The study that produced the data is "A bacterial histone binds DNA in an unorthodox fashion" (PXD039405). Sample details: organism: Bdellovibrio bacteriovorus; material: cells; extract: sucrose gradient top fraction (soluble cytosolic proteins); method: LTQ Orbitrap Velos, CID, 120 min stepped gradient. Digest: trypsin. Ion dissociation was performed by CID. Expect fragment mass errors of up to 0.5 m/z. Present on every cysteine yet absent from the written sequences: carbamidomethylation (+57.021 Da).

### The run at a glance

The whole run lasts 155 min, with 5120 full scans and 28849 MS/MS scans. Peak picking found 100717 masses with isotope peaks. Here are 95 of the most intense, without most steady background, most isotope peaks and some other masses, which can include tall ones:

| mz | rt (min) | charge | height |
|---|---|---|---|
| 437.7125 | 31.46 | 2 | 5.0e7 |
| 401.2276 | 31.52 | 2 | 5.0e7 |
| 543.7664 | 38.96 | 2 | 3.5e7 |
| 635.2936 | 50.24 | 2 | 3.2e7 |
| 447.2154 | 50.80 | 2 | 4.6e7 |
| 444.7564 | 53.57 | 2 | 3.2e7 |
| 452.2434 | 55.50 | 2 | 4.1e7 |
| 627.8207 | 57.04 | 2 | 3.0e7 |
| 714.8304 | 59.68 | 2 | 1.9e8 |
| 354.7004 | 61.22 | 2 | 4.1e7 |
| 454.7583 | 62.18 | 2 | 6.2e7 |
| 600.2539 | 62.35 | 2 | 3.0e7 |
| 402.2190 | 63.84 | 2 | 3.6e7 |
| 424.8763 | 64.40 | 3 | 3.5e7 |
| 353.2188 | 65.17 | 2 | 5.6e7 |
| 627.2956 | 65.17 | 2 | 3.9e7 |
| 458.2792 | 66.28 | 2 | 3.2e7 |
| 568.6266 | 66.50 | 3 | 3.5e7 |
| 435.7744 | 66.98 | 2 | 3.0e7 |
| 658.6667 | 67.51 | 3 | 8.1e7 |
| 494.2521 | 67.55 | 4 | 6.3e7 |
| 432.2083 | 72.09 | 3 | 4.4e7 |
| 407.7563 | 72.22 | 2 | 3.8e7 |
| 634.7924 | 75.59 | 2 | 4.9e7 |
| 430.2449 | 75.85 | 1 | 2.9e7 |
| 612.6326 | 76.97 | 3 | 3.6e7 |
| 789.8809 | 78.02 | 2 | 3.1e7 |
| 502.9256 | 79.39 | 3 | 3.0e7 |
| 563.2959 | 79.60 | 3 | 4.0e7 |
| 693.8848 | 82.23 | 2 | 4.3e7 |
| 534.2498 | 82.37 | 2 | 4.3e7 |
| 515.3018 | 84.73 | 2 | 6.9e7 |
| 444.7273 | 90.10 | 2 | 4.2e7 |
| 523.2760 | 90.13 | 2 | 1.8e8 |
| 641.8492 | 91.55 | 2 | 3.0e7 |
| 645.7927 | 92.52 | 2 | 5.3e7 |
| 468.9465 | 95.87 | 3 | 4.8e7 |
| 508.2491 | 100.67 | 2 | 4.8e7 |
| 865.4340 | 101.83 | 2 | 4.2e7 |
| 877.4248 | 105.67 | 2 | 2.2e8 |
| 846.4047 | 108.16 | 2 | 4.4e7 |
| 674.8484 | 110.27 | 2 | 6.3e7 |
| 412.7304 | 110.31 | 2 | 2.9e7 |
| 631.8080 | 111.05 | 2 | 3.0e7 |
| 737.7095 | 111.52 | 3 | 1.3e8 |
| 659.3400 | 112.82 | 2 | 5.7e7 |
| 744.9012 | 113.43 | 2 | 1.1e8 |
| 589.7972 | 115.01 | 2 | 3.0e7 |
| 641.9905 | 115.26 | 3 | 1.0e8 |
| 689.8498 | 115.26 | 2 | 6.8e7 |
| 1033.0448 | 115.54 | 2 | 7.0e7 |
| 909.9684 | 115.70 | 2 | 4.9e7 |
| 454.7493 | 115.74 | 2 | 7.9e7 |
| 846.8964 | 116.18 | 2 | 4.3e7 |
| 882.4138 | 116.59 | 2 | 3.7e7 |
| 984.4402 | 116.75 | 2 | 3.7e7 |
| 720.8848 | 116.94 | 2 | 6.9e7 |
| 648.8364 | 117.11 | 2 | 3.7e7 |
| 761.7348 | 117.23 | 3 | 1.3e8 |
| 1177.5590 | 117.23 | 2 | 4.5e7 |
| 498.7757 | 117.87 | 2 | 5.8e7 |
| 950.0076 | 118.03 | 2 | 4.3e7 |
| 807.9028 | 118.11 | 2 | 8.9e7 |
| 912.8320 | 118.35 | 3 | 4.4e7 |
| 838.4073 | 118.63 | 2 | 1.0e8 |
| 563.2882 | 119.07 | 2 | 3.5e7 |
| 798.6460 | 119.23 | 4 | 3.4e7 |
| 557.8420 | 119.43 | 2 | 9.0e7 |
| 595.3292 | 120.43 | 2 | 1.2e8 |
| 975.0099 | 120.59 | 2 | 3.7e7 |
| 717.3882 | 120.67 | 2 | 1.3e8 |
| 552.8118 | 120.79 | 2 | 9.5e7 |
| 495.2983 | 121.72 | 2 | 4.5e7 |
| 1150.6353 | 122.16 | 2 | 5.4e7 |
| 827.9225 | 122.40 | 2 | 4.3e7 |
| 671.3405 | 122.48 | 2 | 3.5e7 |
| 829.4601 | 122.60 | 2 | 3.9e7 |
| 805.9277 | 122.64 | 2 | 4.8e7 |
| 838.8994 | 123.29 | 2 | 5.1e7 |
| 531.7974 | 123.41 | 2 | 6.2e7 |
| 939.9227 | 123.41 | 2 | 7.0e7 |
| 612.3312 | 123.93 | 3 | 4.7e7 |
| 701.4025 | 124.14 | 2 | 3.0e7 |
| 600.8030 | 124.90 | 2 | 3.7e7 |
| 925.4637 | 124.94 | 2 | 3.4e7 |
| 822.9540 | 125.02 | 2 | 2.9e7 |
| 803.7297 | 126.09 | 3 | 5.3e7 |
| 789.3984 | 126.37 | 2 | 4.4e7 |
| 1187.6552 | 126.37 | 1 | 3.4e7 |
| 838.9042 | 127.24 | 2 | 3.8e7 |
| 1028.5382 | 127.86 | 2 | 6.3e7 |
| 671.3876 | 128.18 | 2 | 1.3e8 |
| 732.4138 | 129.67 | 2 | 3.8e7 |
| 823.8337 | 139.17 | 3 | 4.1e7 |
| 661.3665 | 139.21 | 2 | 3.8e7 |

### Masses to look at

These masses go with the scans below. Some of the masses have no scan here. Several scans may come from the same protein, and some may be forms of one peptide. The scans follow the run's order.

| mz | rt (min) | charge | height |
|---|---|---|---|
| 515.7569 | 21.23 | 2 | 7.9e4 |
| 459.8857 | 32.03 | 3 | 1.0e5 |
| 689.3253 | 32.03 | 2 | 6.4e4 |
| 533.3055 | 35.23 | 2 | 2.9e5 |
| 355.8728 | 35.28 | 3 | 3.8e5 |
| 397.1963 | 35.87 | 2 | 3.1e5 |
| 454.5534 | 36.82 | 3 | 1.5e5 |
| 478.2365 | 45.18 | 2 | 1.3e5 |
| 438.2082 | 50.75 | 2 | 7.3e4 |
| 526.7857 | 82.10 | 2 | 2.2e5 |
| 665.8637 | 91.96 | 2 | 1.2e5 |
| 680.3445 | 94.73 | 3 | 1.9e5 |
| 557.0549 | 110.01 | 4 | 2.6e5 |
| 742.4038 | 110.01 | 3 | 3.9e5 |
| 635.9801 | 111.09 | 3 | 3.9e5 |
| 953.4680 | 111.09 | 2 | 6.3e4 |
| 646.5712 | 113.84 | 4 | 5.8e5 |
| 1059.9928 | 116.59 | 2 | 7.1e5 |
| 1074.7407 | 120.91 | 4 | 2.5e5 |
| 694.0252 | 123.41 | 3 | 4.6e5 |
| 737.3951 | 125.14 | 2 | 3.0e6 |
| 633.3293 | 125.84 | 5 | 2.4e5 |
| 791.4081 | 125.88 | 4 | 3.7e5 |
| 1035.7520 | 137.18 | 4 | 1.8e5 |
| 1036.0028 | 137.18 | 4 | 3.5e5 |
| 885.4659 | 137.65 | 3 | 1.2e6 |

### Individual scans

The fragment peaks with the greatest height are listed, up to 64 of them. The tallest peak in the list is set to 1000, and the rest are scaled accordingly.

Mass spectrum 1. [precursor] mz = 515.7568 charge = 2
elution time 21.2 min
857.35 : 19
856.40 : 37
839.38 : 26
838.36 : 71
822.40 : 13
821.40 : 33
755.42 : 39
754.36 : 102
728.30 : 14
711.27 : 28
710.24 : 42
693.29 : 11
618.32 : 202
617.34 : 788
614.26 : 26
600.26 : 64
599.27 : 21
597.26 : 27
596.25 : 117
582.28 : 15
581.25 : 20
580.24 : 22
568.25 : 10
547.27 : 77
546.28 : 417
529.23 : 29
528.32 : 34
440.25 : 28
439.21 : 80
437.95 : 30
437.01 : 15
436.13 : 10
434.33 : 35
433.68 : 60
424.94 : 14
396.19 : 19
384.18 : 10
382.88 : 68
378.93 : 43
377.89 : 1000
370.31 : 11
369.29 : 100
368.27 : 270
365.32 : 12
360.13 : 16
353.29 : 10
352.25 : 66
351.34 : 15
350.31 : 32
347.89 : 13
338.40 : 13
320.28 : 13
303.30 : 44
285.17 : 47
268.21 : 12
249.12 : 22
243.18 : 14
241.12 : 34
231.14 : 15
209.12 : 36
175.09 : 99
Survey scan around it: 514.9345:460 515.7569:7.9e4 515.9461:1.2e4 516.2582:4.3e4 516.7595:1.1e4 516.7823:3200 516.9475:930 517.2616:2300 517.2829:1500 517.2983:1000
Candidates, best first:
  EFHAENKR (95%)
Protein: CTP synthase (pyrG, Q6MPP0)
Peak labels:
175.09 y_1
249.12 a_2
285.17 y_2-H2O
303.30 y_2
377.89 y_6++
528.32 y_4-H2O
546.28 y_4
547.27 y_4 iso1
596.25 b_5-H2O
597.26 b_5-H2O iso1
599.27 y_5-H2O
600.26 y_5-NH3
614.26 b_5
617.34 y_5
618.32 y_5 iso1
710.24 b_6-H2O
754.36 y_6
755.42 y_6 iso1
838.36 b_7-H2O
856.40 b_7
857.35 b_7 iso1

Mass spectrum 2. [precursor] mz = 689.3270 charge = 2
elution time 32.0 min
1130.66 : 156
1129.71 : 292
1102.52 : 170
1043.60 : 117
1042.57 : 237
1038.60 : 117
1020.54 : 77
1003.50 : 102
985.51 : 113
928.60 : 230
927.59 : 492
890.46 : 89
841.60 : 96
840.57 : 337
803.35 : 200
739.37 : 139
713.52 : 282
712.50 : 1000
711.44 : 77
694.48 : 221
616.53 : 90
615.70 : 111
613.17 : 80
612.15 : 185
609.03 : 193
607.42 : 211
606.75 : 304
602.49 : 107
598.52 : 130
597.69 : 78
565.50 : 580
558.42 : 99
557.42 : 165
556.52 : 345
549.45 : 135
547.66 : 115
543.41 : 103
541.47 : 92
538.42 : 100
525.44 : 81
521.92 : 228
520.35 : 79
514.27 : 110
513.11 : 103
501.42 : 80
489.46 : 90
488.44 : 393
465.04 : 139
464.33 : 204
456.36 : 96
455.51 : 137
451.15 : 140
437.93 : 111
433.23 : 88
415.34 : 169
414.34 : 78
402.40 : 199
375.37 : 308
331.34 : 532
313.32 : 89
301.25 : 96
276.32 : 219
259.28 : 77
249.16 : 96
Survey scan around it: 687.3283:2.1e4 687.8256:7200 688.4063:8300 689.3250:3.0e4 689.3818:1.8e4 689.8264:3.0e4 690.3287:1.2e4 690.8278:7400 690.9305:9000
Candidates, best first:
  M[Oxidation]TSDSQHSLVTR (99%)
Protein: KAP NTPase domain-containing protein (Bd0194, Q6MR98)
Peak labels:
249.16 b_2
259.28 y_2-NH3
276.32 y_2
375.37 y_3
402.40 b_7++
433.23 b_4-H2O
451.15 b_4
464.33 y_8++
488.44 y_4
489.46 y_4 iso1
520.35 b_5-H2O
521.92 y_9++
538.42 b_5
556.52 y_10-H2O++
565.50 y_10++
694.48 y_6-H2O
712.50 y_6
713.52 y_6 iso1
803.35 b_7
840.57 y_7
841.60 y_7 iso1
890.46 b_8
927.59 y_8
928.60 y_8 iso1
985.51 b_9-H2O
1003.50 b_9
1042.57 y_9
1043.60 y_9 iso1
1102.52 b_10
1129.71 y_10
1130.66 y_10 iso1

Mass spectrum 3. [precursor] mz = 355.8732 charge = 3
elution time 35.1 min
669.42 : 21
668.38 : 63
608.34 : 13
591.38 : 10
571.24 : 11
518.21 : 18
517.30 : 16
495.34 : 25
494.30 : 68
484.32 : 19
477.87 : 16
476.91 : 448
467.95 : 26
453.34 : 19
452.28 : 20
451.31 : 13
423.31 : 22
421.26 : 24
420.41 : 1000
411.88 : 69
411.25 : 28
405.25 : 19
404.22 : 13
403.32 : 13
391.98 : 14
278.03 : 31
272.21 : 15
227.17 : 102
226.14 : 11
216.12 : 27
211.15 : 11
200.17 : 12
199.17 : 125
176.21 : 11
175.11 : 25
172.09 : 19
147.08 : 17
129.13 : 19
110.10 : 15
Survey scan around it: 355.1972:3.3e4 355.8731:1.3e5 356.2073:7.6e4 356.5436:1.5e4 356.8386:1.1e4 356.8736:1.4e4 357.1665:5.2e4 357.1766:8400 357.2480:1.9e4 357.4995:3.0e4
Candidates, best first:
  ILGNPSHTVK (99%)
Protein: CTP synthase (pyrG, Q6MPP0)
Peak labels:
199.17 a_2
227.17 b_2
420.41 y_8++
467.95 y_9-H2O++
476.91 y_9++
495.34 b_5
668.38 y_6
669.42 y_6 iso1

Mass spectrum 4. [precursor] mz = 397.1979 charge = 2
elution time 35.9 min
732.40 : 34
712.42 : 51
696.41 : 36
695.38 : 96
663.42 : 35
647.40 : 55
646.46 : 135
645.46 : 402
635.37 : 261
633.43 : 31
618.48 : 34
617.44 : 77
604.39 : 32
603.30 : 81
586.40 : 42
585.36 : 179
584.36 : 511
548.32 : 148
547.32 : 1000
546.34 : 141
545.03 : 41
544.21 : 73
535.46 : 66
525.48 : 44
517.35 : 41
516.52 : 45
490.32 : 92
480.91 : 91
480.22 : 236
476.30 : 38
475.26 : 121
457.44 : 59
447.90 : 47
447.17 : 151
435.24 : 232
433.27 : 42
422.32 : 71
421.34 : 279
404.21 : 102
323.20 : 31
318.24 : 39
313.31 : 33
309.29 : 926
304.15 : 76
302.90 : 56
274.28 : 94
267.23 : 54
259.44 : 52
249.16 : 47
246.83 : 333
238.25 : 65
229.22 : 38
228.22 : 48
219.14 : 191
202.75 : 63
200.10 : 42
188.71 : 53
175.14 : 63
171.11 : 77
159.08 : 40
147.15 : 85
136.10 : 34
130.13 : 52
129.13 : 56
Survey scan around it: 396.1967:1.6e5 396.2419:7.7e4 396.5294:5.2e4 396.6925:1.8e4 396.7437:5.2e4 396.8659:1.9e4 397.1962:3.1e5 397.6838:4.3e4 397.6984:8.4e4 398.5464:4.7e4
Candidates, best first:
  ASSIMER (70%)
Protein: CTP synthase (pyrG, Q6MPP0), if the peptide is right
Peak labels:
159.08 b_2
175.14 y_1
228.22 b_3-H2O
304.15 y_2
309.29 y_5-H2O++
435.24 y_3
490.32 b_5
617.44 y_5-H2O
618.48 y_5-H2O iso1
635.37 y_5

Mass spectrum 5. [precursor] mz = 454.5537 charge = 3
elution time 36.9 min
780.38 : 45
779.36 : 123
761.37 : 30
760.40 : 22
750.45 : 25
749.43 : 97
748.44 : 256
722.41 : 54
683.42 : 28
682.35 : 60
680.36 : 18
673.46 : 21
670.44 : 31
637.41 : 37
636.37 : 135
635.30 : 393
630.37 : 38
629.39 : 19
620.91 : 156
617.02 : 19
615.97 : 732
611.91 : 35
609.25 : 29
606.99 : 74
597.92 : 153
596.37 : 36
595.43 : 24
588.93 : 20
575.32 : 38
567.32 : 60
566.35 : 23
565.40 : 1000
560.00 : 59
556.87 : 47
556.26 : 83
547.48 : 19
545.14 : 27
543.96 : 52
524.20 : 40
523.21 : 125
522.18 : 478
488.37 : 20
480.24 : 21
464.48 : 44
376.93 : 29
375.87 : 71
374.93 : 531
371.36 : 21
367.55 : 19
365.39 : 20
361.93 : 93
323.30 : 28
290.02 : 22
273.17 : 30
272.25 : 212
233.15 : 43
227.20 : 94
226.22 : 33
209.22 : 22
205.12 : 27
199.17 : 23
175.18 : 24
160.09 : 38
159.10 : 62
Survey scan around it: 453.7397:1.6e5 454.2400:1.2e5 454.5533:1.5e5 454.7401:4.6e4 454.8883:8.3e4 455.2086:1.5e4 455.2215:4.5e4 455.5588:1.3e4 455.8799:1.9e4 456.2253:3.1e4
Against scan 2, the neutral mass is about 16.00 Da lighter. Shared peaks include scan 2's y_3, y_4 and y_10++. Moved by the same mass: scan 2's b_2 to 233.15, b_5 to 522.18.
Candidates, best first:
  MTSDSQHSLVTR (99%)
Protein: KAP NTPase domain-containing protein (Bd0194, Q6MR98)
Peak labels:
175.18 y_1
205.12 a_2
233.15 b_2
374.93 y_3
375.87 y_3 iso1
488.37 y_4
522.18 b_5
523.21 b_5 iso1
556.26 y_10-H2O++
565.40 y_10++
575.32 y_5
615.97 y_11++

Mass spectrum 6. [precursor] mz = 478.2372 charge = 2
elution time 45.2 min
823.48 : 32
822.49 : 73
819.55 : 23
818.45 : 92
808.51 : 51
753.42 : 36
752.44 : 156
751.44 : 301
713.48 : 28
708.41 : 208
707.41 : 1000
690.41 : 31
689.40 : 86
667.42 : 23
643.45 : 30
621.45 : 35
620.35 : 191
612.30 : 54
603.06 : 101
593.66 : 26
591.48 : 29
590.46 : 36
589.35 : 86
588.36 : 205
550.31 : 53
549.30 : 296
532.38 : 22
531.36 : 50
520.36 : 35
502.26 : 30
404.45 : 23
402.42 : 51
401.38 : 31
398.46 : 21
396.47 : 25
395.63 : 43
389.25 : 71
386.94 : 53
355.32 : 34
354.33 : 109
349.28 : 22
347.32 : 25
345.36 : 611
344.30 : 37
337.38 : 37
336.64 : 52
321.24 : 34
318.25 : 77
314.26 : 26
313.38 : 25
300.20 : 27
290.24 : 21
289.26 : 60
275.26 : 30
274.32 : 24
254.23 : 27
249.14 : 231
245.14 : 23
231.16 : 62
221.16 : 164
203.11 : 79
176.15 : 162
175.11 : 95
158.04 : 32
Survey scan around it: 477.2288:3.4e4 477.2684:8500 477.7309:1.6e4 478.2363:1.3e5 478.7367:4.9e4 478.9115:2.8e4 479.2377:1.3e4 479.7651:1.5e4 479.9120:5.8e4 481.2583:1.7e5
Candidates, best first:
  FTSALM[Oxidation]NR (99%)
Protein: CTP synthase (pyrG, Q6MPP0)
Peak labels:
175.11 y_1
221.16 a_2
231.16 b_2-H2O
249.14 b_2
289.26 y_2
318.25 b_3-H2O
345.36 y_6-H2O++
354.33 y_6++
389.25 b_4-H2O
502.26 b_5-H2O
520.36 b_5
549.30 y_4
550.31 y_4 iso1
620.35 y_5
621.45 y_5 iso1
667.42 b_6
689.40 y_6-H2O
707.41 y_6
708.41 y_6 iso1
808.51 y_7

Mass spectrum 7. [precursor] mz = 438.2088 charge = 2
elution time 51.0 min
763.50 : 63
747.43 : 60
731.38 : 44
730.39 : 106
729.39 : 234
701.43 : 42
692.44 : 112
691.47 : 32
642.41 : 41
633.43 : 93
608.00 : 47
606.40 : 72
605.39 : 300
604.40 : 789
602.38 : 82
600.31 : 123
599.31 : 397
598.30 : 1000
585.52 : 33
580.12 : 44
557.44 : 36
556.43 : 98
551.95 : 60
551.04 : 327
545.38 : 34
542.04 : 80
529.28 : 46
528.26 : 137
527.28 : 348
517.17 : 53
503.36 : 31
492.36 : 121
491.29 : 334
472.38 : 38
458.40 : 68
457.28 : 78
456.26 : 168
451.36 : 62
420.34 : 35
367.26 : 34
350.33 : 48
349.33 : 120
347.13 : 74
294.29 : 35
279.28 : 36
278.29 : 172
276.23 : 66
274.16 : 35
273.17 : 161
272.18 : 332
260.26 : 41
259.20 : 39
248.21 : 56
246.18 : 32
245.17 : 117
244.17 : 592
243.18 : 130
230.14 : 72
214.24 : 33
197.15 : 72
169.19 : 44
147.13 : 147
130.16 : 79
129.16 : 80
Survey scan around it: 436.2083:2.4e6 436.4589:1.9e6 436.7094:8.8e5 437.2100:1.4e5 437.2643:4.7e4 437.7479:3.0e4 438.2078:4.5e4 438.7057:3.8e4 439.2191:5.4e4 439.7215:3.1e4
Candidates, best first:
  QLDNEEK (30%)
  GADIDQEK (25%)
The evidence is split between these peptides.
Peak labels, assuming the first:
129.16 y_1-H2O
147.13 y_1
214.24 a_2
259.20 y_2-NH3
276.23 y_2
729.39 b_6
730.39 b_6 iso1
747.43 y_6

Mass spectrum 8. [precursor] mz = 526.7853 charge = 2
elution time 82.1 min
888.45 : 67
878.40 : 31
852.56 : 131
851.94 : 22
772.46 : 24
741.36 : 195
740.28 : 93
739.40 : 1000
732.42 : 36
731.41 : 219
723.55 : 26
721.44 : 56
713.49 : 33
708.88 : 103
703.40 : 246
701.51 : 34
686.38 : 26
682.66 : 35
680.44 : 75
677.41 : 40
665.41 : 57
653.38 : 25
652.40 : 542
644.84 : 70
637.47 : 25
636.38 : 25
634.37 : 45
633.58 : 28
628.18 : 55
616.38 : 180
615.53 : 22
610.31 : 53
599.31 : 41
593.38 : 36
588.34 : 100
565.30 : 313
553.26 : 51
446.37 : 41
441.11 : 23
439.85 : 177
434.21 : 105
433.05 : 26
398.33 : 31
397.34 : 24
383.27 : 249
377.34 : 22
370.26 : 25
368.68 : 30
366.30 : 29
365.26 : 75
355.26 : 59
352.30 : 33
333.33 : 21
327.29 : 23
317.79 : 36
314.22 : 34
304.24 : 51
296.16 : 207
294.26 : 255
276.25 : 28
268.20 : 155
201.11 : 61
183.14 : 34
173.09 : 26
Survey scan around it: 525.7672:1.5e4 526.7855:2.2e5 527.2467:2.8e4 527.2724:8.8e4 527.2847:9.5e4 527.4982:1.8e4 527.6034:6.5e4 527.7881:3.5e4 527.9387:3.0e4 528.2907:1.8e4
Candidates, best first:
  EAISSTGIFK (99%)
Protein: KAP NTPase domain-containing protein (Bd0194, Q6MR98)
Peak labels:
173.09 a_2
183.14 b_2-H2O
201.11 b_2
276.25 y_2-H2O
294.26 y_2
296.16 b_3-H2O
314.22 b_3
383.27 b_4-H2O
446.37 y_4-H2O
565.30 y_5
634.37 y_6-H2O
652.40 y_6
653.38 y_6 iso1
721.44 y_7-H2O
731.41 a_8
739.40 y_7
740.28 y_7 iso1
741.36 b_8-H2O
852.56 y_8
888.45 b_9-H2O

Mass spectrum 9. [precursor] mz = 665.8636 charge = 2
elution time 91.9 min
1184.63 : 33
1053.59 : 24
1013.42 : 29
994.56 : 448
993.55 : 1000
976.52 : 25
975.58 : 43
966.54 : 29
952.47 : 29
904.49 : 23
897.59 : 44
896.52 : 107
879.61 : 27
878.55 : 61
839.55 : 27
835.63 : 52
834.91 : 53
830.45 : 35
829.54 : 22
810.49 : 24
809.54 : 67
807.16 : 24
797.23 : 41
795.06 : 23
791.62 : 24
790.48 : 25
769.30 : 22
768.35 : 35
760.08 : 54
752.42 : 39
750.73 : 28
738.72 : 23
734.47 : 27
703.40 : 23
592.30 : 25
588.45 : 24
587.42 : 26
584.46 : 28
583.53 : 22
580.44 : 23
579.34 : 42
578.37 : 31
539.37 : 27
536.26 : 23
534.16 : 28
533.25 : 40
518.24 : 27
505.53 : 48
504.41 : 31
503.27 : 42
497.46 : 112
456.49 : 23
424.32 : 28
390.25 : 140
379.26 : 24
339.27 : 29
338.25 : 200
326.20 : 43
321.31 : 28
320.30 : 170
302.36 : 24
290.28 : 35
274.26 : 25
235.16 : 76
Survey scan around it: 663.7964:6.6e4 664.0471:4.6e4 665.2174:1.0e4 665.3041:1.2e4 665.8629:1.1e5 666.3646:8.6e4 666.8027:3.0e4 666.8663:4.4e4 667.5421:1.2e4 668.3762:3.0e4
Candidates, best first:
  SLHPSFVALTMK (99%)
Protein: KAP NTPase domain-containing protein (Bd0194, Q6MR98)
Peak labels:
320.30 b_3-H2O
338.25 b_3
379.26 y_3
497.46 y_9++
768.35 b_7
769.30 b_7 iso1
809.54 y_7
810.49 y_7 iso1
839.55 b_8
878.55 y_8-H2O
879.61 y_8-H2O iso1
896.52 y_8
897.59 y_8 iso1
952.47 b_9
975.58 y_9-H2O
993.55 y_9
994.56 y_9 iso1
1053.59 b_10
1184.63 b_11

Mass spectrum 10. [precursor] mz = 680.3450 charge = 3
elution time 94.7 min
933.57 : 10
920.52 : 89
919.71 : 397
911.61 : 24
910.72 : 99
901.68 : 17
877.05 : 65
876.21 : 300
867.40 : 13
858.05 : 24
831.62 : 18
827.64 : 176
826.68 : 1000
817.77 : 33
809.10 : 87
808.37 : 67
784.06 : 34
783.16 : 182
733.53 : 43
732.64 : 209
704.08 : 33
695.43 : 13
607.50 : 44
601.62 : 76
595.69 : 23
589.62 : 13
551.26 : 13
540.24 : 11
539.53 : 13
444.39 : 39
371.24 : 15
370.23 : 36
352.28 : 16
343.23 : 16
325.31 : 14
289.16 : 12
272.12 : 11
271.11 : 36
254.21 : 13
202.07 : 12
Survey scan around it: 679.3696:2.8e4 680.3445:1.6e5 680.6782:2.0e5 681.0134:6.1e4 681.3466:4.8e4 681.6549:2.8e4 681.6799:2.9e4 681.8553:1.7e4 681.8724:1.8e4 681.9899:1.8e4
Candidates, best first:
  SNSVSTGQIYDTVLNRER (90%)
Protein: CTP synthase (pyrG, Q6MPP0)
Peak labels:
271.11 b_3-H2O
370.23 b_4-H2O
444.39 y_7++
704.08 y_11++
732.64 y_12++
783.16 y_13++
826.68 y_14++
876.21 y_15++
910.72 y_16-H2O++
919.71 y_16++

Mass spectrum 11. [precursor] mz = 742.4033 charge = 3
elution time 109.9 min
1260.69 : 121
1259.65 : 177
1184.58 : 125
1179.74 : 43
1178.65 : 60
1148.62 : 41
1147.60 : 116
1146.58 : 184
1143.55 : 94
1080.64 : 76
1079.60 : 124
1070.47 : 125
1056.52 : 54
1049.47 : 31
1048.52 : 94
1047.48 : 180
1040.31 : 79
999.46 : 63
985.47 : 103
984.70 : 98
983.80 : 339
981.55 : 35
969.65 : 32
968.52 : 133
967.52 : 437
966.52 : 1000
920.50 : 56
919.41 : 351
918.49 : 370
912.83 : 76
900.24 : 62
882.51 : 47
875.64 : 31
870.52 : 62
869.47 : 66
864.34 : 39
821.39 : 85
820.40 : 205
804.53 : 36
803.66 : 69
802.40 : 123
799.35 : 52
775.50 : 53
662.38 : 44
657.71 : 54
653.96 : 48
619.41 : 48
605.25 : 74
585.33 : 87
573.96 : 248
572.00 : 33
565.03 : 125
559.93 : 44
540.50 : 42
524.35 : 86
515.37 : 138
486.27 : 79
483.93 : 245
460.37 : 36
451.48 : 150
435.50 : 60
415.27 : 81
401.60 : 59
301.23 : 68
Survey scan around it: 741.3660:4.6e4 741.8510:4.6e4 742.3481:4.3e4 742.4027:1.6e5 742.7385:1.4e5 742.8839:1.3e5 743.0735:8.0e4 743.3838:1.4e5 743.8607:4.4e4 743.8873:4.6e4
Candidates, best first:
  RGDYLGGTVQVIPHITEEIK (99%)
Protein: CTP synthase (pyrG, Q6MPP0)
Peak labels:
460.37 b_9++
483.93 y_8++
515.37 b_10-H2O++
524.35 b_10++
540.50 y_9++
565.03 b_11-H2O++
573.96 b_11++
605.25 b_5
619.41 y_5
653.96 y_11++
662.38 b_6
820.40 b_8
821.39 b_8 iso1
869.47 y_7
918.49 b_17++
966.52 y_8
967.52 y_8 iso1
983.80 b_18++
1047.48 b_10
1048.52 b_10 iso1
1079.60 y_9
1080.64 y_9 iso1
1146.58 b_11
1147.60 b_11 iso1
1178.65 y_10
1179.74 y_10 iso1
1259.65 b_12
1260.69 b_12 iso1

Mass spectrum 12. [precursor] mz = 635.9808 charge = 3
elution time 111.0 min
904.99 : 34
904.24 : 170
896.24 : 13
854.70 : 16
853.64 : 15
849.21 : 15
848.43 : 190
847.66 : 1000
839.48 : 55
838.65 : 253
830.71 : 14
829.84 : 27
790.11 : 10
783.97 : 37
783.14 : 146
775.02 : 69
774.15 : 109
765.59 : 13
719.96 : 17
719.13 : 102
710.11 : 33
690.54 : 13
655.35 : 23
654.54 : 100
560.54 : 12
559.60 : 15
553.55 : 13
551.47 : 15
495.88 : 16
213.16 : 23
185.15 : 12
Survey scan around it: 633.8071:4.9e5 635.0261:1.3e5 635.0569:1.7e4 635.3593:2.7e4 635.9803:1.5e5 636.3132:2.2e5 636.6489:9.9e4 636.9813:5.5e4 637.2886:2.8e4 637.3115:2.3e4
Candidates, best first:
  VLEQEGMEHYLTEISK (99%)
Protein: KAP NTPase domain-containing protein (Bd0194, Q6MR98)
Peak labels:
213.16 b_2
654.54 y_11++
710.11 y_12-H2O++
719.13 y_12++
774.15 y_13-H2O++
783.14 y_13++
838.65 y_14-H2O++
847.66 y_14++
904.24 y_15++

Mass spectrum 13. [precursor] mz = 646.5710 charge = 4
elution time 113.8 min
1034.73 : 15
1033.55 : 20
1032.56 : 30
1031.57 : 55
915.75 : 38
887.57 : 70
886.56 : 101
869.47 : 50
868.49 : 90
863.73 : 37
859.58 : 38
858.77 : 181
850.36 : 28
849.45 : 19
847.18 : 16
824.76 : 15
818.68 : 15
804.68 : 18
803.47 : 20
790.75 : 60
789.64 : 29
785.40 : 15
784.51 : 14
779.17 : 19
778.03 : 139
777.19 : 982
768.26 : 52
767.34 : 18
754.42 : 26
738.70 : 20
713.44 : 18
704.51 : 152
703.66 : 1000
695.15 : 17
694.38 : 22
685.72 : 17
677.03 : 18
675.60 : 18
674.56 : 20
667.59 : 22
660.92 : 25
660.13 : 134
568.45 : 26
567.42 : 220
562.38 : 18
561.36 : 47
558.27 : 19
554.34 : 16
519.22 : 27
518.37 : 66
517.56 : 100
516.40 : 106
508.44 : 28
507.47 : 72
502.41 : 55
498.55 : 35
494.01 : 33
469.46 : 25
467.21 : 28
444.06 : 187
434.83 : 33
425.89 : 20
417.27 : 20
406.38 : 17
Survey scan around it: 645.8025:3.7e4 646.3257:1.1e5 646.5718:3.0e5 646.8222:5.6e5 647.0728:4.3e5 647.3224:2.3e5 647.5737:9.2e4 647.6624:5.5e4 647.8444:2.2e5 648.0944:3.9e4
Candidates, best first:
  ITHIDSSNYFSSESLVEELREK (99%)
Protein: KAP NTPase domain-containing protein (Bd0194, Q6MR98)
Peak labels:
516.40 b_9++
660.13 y_11++
703.66 y_12++
754.42 b_7
777.19 y_13++
803.47 y_6
858.77 y_14++
868.49 b_8
869.47 b_8 iso1
1031.57 b_9
1032.56 b_9 iso1

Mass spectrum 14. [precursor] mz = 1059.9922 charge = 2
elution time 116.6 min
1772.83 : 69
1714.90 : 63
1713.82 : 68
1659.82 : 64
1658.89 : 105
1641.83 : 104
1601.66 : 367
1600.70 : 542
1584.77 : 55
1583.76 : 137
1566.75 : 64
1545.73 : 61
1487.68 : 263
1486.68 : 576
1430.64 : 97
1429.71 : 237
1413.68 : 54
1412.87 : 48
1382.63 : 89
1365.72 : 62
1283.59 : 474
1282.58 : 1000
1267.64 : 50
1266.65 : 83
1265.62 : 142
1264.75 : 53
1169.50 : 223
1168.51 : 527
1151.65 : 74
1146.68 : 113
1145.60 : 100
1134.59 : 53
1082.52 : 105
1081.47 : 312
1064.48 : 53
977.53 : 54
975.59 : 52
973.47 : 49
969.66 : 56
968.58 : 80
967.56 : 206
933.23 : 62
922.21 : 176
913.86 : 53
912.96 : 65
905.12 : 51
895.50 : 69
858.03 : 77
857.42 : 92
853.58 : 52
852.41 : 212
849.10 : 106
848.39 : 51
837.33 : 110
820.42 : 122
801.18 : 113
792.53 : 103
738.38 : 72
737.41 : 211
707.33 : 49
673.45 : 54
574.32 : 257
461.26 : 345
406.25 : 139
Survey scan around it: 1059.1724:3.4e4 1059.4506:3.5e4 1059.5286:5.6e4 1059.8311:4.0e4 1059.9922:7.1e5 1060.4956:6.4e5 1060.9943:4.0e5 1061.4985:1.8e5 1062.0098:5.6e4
Candidates, best first:
  YLEINGFNSNDDYINTAR (99%)
Protein: KAP NTPase domain-containing protein (Bd0194, Q6MR98)
Peak labels:
406.25 b_3
461.26 y_4
574.32 y_5
673.45 b_6-NH3
737.41 y_6
738.38 y_6 iso1
801.18 y_14++
820.42 b_7-NH3
837.33 b_7
848.39 y_15-H2O++
852.41 y_7
853.58 y_7 iso1
857.42 y_15++
912.96 y_16-H2O++
922.21 y_16++
967.56 y_8
968.58 y_8 iso1
1064.48 y_9-NH3
1081.47 y_9
1082.52 y_9 iso1
1134.59 b_10-H2O
1151.65 y_10-NH3
1168.51 y_10
1169.50 y_10 iso1
1265.62 y_11-NH3
1266.65 y_11-NH3 iso1
1282.58 y_11
1283.59 y_11 iso1
1365.72 b_12-NH3
1382.63 b_12
1429.71 y_12
1430.64 y_12 iso1
1486.68 y_13
1487.68 y_13 iso1
1545.73 b_13
1583.76 y_14-NH3
1584.77 y_14-NH3 iso1
1600.70 y_14
1601.66 y_14 iso1
1658.89 b_14
1659.82 b_14 iso1
1713.82 y_15
1714.90 y_15 iso1
1772.83 b_15

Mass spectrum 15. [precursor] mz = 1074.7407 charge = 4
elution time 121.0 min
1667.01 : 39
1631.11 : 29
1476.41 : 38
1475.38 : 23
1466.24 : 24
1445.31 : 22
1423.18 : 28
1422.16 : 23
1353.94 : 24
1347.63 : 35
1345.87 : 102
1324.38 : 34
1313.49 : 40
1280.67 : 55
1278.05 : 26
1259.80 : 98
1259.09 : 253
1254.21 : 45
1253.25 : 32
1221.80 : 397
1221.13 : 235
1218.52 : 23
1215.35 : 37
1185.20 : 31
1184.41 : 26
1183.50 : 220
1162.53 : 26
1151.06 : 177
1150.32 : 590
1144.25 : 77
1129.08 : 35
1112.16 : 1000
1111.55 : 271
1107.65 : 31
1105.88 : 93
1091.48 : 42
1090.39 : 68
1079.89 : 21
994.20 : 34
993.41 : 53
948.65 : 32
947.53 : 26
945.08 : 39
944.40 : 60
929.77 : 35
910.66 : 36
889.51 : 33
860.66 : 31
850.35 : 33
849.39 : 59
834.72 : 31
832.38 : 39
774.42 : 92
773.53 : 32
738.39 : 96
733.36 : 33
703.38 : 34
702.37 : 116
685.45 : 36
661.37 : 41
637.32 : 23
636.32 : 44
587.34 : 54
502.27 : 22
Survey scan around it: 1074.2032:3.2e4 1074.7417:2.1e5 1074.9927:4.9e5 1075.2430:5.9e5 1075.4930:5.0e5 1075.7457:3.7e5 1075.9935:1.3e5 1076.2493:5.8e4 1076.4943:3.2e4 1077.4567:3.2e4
Candidates, best first:
  FDPYLNVDPGTM[Oxidation]SPLQHGEVYVTEDGAETDLDLGHYER (90%)
Protein: CTP synthase (pyrG, Q6MPP0)
Peak labels:
587.34 y_4-NH3
636.32 b_5
637.32 b_5 iso1
661.37 y_5
733.36 b_6-NH3
738.39 y_13++
774.42 y_6
849.39 b_7
850.35 b_7 iso1
889.51 y_7
947.53 b_8-NH3
1105.88 y_30-H2O+++ or y_30-NH3+++
1107.65 b_20++
1111.55 y_30+++
1150.32 y_31+++
1218.52 y_10
1221.13 y_33+++
1347.63 y_11
1422.16 y_25++
1475.38 b_27++
1667.01 y_30++

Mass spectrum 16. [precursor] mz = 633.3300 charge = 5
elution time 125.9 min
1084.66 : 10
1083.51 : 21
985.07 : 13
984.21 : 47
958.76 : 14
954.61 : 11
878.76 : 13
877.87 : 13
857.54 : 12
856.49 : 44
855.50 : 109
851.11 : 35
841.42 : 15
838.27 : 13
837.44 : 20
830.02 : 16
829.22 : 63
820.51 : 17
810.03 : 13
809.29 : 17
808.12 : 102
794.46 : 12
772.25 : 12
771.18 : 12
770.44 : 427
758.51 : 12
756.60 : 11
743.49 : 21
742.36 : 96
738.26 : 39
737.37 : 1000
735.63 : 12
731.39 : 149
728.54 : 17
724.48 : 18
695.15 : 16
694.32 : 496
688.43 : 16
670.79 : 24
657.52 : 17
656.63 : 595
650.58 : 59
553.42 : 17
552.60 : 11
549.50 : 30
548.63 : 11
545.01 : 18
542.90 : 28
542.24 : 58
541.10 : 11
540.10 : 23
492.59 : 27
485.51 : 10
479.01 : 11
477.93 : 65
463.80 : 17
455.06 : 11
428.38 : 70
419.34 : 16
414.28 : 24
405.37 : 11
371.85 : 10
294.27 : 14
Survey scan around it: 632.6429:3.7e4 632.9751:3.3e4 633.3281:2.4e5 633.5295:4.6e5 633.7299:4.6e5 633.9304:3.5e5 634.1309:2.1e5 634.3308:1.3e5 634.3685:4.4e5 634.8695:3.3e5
Candidates, best first:
  ERDLVEIVELPDHPWFVGVQFHPEFK (90%)
Protein: CTP synthase (pyrG, Q6MPP0)
Peak labels:
428.38 b_7++
477.93 b_8++
540.10 y_13+++
542.24 b_9++
656.63 y_16+++
694.32 y_17+++
731.39 y_18-H2O+++ or y_18-NH3+++
737.37 y_18+++
742.36 b_6
743.49 b_6 iso1
770.44 y_19+++
808.12 y_20+++
837.44 b_7-H2O
838.27 b_7-H2O iso1
855.50 b_7
856.49 b_7 iso1
984.21 y_16++
1083.51 b_9
1084.66 b_9 iso1

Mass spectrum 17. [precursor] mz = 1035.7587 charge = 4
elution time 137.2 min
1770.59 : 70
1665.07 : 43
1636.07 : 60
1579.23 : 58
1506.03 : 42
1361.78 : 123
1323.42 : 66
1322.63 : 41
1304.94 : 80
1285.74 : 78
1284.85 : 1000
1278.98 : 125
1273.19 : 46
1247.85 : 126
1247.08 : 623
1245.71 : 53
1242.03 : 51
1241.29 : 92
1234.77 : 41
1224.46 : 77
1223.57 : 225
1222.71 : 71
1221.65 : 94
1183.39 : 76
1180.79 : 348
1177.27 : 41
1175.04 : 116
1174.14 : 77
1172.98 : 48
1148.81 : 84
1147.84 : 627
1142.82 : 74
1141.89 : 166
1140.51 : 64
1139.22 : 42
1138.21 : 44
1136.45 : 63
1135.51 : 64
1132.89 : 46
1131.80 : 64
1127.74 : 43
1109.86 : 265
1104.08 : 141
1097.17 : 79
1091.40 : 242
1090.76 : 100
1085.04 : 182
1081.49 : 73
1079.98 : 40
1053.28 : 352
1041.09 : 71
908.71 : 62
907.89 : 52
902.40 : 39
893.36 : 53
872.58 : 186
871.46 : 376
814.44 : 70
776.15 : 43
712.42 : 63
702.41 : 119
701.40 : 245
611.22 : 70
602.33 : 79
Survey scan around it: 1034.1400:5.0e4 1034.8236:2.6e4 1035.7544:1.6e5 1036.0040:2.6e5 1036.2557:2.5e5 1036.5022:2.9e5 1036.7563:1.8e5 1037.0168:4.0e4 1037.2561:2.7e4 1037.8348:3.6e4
Candidates, best first:
  DNPYSHHQEIPSYSFNYLTADQLSSNFIGIVQAIDR (90%)
Protein: KAP NTPase domain-containing protein (Bd0194, Q6MR98)
Peak labels:
602.33 y_5
701.40 y_6
702.41 y_6 iso1
814.44 y_7
871.46 y_8
872.58 y_8 iso1
1053.28 b_27+++
1090.76 b_28+++
1091.40 b_9-NH3
1097.17 b_18++
1109.86 b_29+++
1131.80 y_10
1132.89 y_10 iso1
1147.84 b_19++
1221.65 b_10
1222.71 b_10 iso1
1245.71 y_11
1247.08 b_33+++

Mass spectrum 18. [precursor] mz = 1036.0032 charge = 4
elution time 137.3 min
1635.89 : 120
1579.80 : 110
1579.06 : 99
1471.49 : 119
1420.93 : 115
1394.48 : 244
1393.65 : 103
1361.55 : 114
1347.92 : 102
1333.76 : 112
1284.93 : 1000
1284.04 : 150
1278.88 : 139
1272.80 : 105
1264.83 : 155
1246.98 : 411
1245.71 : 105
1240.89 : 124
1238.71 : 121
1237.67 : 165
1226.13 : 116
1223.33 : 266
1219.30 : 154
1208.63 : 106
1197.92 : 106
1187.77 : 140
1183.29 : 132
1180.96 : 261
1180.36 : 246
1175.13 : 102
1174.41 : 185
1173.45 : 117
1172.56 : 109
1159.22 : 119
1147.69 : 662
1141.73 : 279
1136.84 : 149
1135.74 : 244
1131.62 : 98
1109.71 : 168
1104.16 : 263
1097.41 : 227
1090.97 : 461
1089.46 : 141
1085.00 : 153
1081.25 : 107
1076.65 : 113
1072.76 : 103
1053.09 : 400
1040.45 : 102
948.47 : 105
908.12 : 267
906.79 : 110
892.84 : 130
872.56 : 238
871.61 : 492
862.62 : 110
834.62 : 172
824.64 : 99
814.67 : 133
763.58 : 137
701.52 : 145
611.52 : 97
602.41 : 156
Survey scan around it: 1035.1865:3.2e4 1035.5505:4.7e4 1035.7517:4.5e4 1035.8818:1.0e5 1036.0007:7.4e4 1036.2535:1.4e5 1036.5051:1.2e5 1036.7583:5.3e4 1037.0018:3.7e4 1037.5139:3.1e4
Candidates, best first:
  DNPYSHHQEIPSYSFNYLTADQLSSNFIGIVQAIDR via the M+1 peak (30%)
  DN[Deamidated]PYSHHQEIPSYSFNYLTADQLSSNFIGIVQAIDR (20%)
  DNPYSHHQEIPSYSFN[Deamidated]YLTADQLSSNFIGIVQAIDR (15%)
  DNPYSHHQEIPSYSFNYLTADQLSSN[Deamidated]FIGIVQAIDR (15%)
Protein: KAP NTPase domain-containing protein (Bd0194, Q6MR98), if the peptide is right
Peak labels, assuming the first:
602.41 y_5
611.52 b_10++
701.52 y_6
814.67 y_7
871.61 y_8
872.56 y_8 iso1
1040.45 b_17++
1053.09 b_27+++
1090.97 b_28+++
1109.71 b_29+++
1131.62 y_10
1147.69 b_19++
1183.29 b_20++
1245.71 y_11
1246.98 b_33+++
1579.06 b_27++

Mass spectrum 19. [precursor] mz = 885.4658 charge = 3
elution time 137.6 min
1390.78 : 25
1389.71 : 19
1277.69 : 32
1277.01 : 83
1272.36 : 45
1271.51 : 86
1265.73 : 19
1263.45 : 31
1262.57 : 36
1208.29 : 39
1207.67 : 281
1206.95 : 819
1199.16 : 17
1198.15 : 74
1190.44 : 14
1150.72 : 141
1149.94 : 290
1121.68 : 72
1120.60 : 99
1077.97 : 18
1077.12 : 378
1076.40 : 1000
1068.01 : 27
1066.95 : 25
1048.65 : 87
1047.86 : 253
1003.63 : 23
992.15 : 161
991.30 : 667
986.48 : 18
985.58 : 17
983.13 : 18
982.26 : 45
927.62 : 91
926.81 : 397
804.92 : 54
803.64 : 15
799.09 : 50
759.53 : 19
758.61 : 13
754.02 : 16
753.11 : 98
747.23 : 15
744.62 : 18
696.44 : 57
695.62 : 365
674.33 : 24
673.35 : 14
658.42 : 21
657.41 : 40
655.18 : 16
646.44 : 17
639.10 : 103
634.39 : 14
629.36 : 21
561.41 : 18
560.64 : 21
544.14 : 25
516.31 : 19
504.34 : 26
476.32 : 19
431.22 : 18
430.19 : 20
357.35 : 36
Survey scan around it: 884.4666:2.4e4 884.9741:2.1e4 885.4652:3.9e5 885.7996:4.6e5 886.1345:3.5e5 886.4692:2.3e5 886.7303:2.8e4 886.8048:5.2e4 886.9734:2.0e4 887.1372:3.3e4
Candidates, best first:
  IENFGLESIFDLRPFEITEGLSK (99%)
Protein: KAP NTPase domain-containing protein (Bd0194, Q6MR98)
Peak labels:
357.35 b_3
504.34 b_4
639.10 y_11++
657.41 b_6-NH3
658.42 b_6-NH3 iso1
674.33 b_6
695.62 y_12++
753.11 y_13++
804.92 y_21+++
926.81 y_16++
982.26 y_17-H2O++
991.30 y_17++
1003.63 b_9
1047.86 y_18++
1076.40 y_19++
1120.60 y_10
1121.68 y_10 iso1
1149.94 y_20++
1206.95 y_21++
1265.73 b_11
1271.51 y_22++
1277.01 y_11

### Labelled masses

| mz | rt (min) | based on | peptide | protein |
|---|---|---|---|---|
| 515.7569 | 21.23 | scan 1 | EFHAENKR | pyrG |
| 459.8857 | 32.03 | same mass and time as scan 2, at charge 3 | M[Oxidation]TSDSQHSLVTR | KAP NTPase domain-containing protein (Q6MR98) |
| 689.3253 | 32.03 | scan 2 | M[Oxidation]TSDSQHSLVTR | KAP NTPase domain-containing protein (Q6MR98) |
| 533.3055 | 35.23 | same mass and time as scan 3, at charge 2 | ILGNPSHTVK | pyrG |
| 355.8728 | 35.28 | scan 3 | ILGNPSHTVK | pyrG |
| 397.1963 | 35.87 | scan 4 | ASSIMER (uncertain) | pyrG, if the peptide is right |
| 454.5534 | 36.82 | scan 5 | MTSDSQHSLVTR | KAP NTPase domain-containing protein (Q6MR98) |
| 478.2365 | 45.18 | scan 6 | FTSALM[Oxidation]NR | pyrG |
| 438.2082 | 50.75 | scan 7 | QLDNEEK (only a guess) | - |
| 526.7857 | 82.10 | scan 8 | EAISSTGIFK | KAP NTPase domain-containing protein (Q6MR98) |
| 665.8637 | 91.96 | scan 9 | SLHPSFVALTMK | KAP NTPase domain-containing protein (Q6MR98) |
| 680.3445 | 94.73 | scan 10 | SNSVSTGQIYDTVLNRER | pyrG |
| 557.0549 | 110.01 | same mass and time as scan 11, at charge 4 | RGDYLGGTVQVIPHITEEIK | pyrG |
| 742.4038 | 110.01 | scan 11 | RGDYLGGTVQVIPHITEEIK | pyrG |
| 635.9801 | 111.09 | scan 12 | VLEQEGMEHYLTEISK | KAP NTPase domain-containing protein (Q6MR98) |
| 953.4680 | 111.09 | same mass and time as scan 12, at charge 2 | VLEQEGMEHYLTEISK | KAP NTPase domain-containing protein (Q6MR98) |
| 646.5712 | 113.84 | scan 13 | ITHIDSSNYFSSESLVEELREK | KAP NTPase domain-containing protein (Q6MR98) |
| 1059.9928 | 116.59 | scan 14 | YLEINGFNSNDDYINTAR | KAP NTPase domain-containing protein (Q6MR98) |
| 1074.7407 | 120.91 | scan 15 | FDPYLNVDPGTM[Oxidation]SPLQHGEVYVTEDGAETDLDLGHYER | pyrG |
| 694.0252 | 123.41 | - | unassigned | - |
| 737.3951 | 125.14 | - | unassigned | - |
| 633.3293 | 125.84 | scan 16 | ERDLVEIVELPDHPWFVGVQFHPEFK | pyrG |
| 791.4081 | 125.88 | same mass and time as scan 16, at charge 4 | ERDLVEIVELPDHPWFVGVQFHPEFK | pyrG |
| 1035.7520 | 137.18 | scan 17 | DNPYSHHQEIPSYSFNYLTADQLSSNFIGIVQAIDR | KAP NTPase domain-containing protein (Q6MR98) |
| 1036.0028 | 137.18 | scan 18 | DNPYSHHQEIPSYSFNYLTADQLSSNFIGIVQAIDR via the M+1 peak (only a guess) | KAP NTPase domain-containing protein (Q6MR98), if the peptide is right |
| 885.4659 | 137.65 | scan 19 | IENFGLESIFDLRPFEITEGLSK | KAP NTPase domain-containing protein (Q6MR98) |

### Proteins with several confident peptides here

- Scans 1, 3, 6, 10, 11, 15 and 16: 7 peptides of CTP synthase (pyrG, Q6MPP0). These scans cover residues 41-124, 282-291, 404-411 and 488-513 of its 534 residues. Scan 4 may belong here too.
- Scans 2, 5, 8, 9, 12, 13, 14, 17 and 19: 8 peptides of KAP NTPase domain-containing protein (Bd0194, Q6MR98). These scans cover residues 126-148, 199-220, 366-381, 516-563, 582-591, 696-713 and 717-728 of its 750 residues. Scan 18 may belong here too.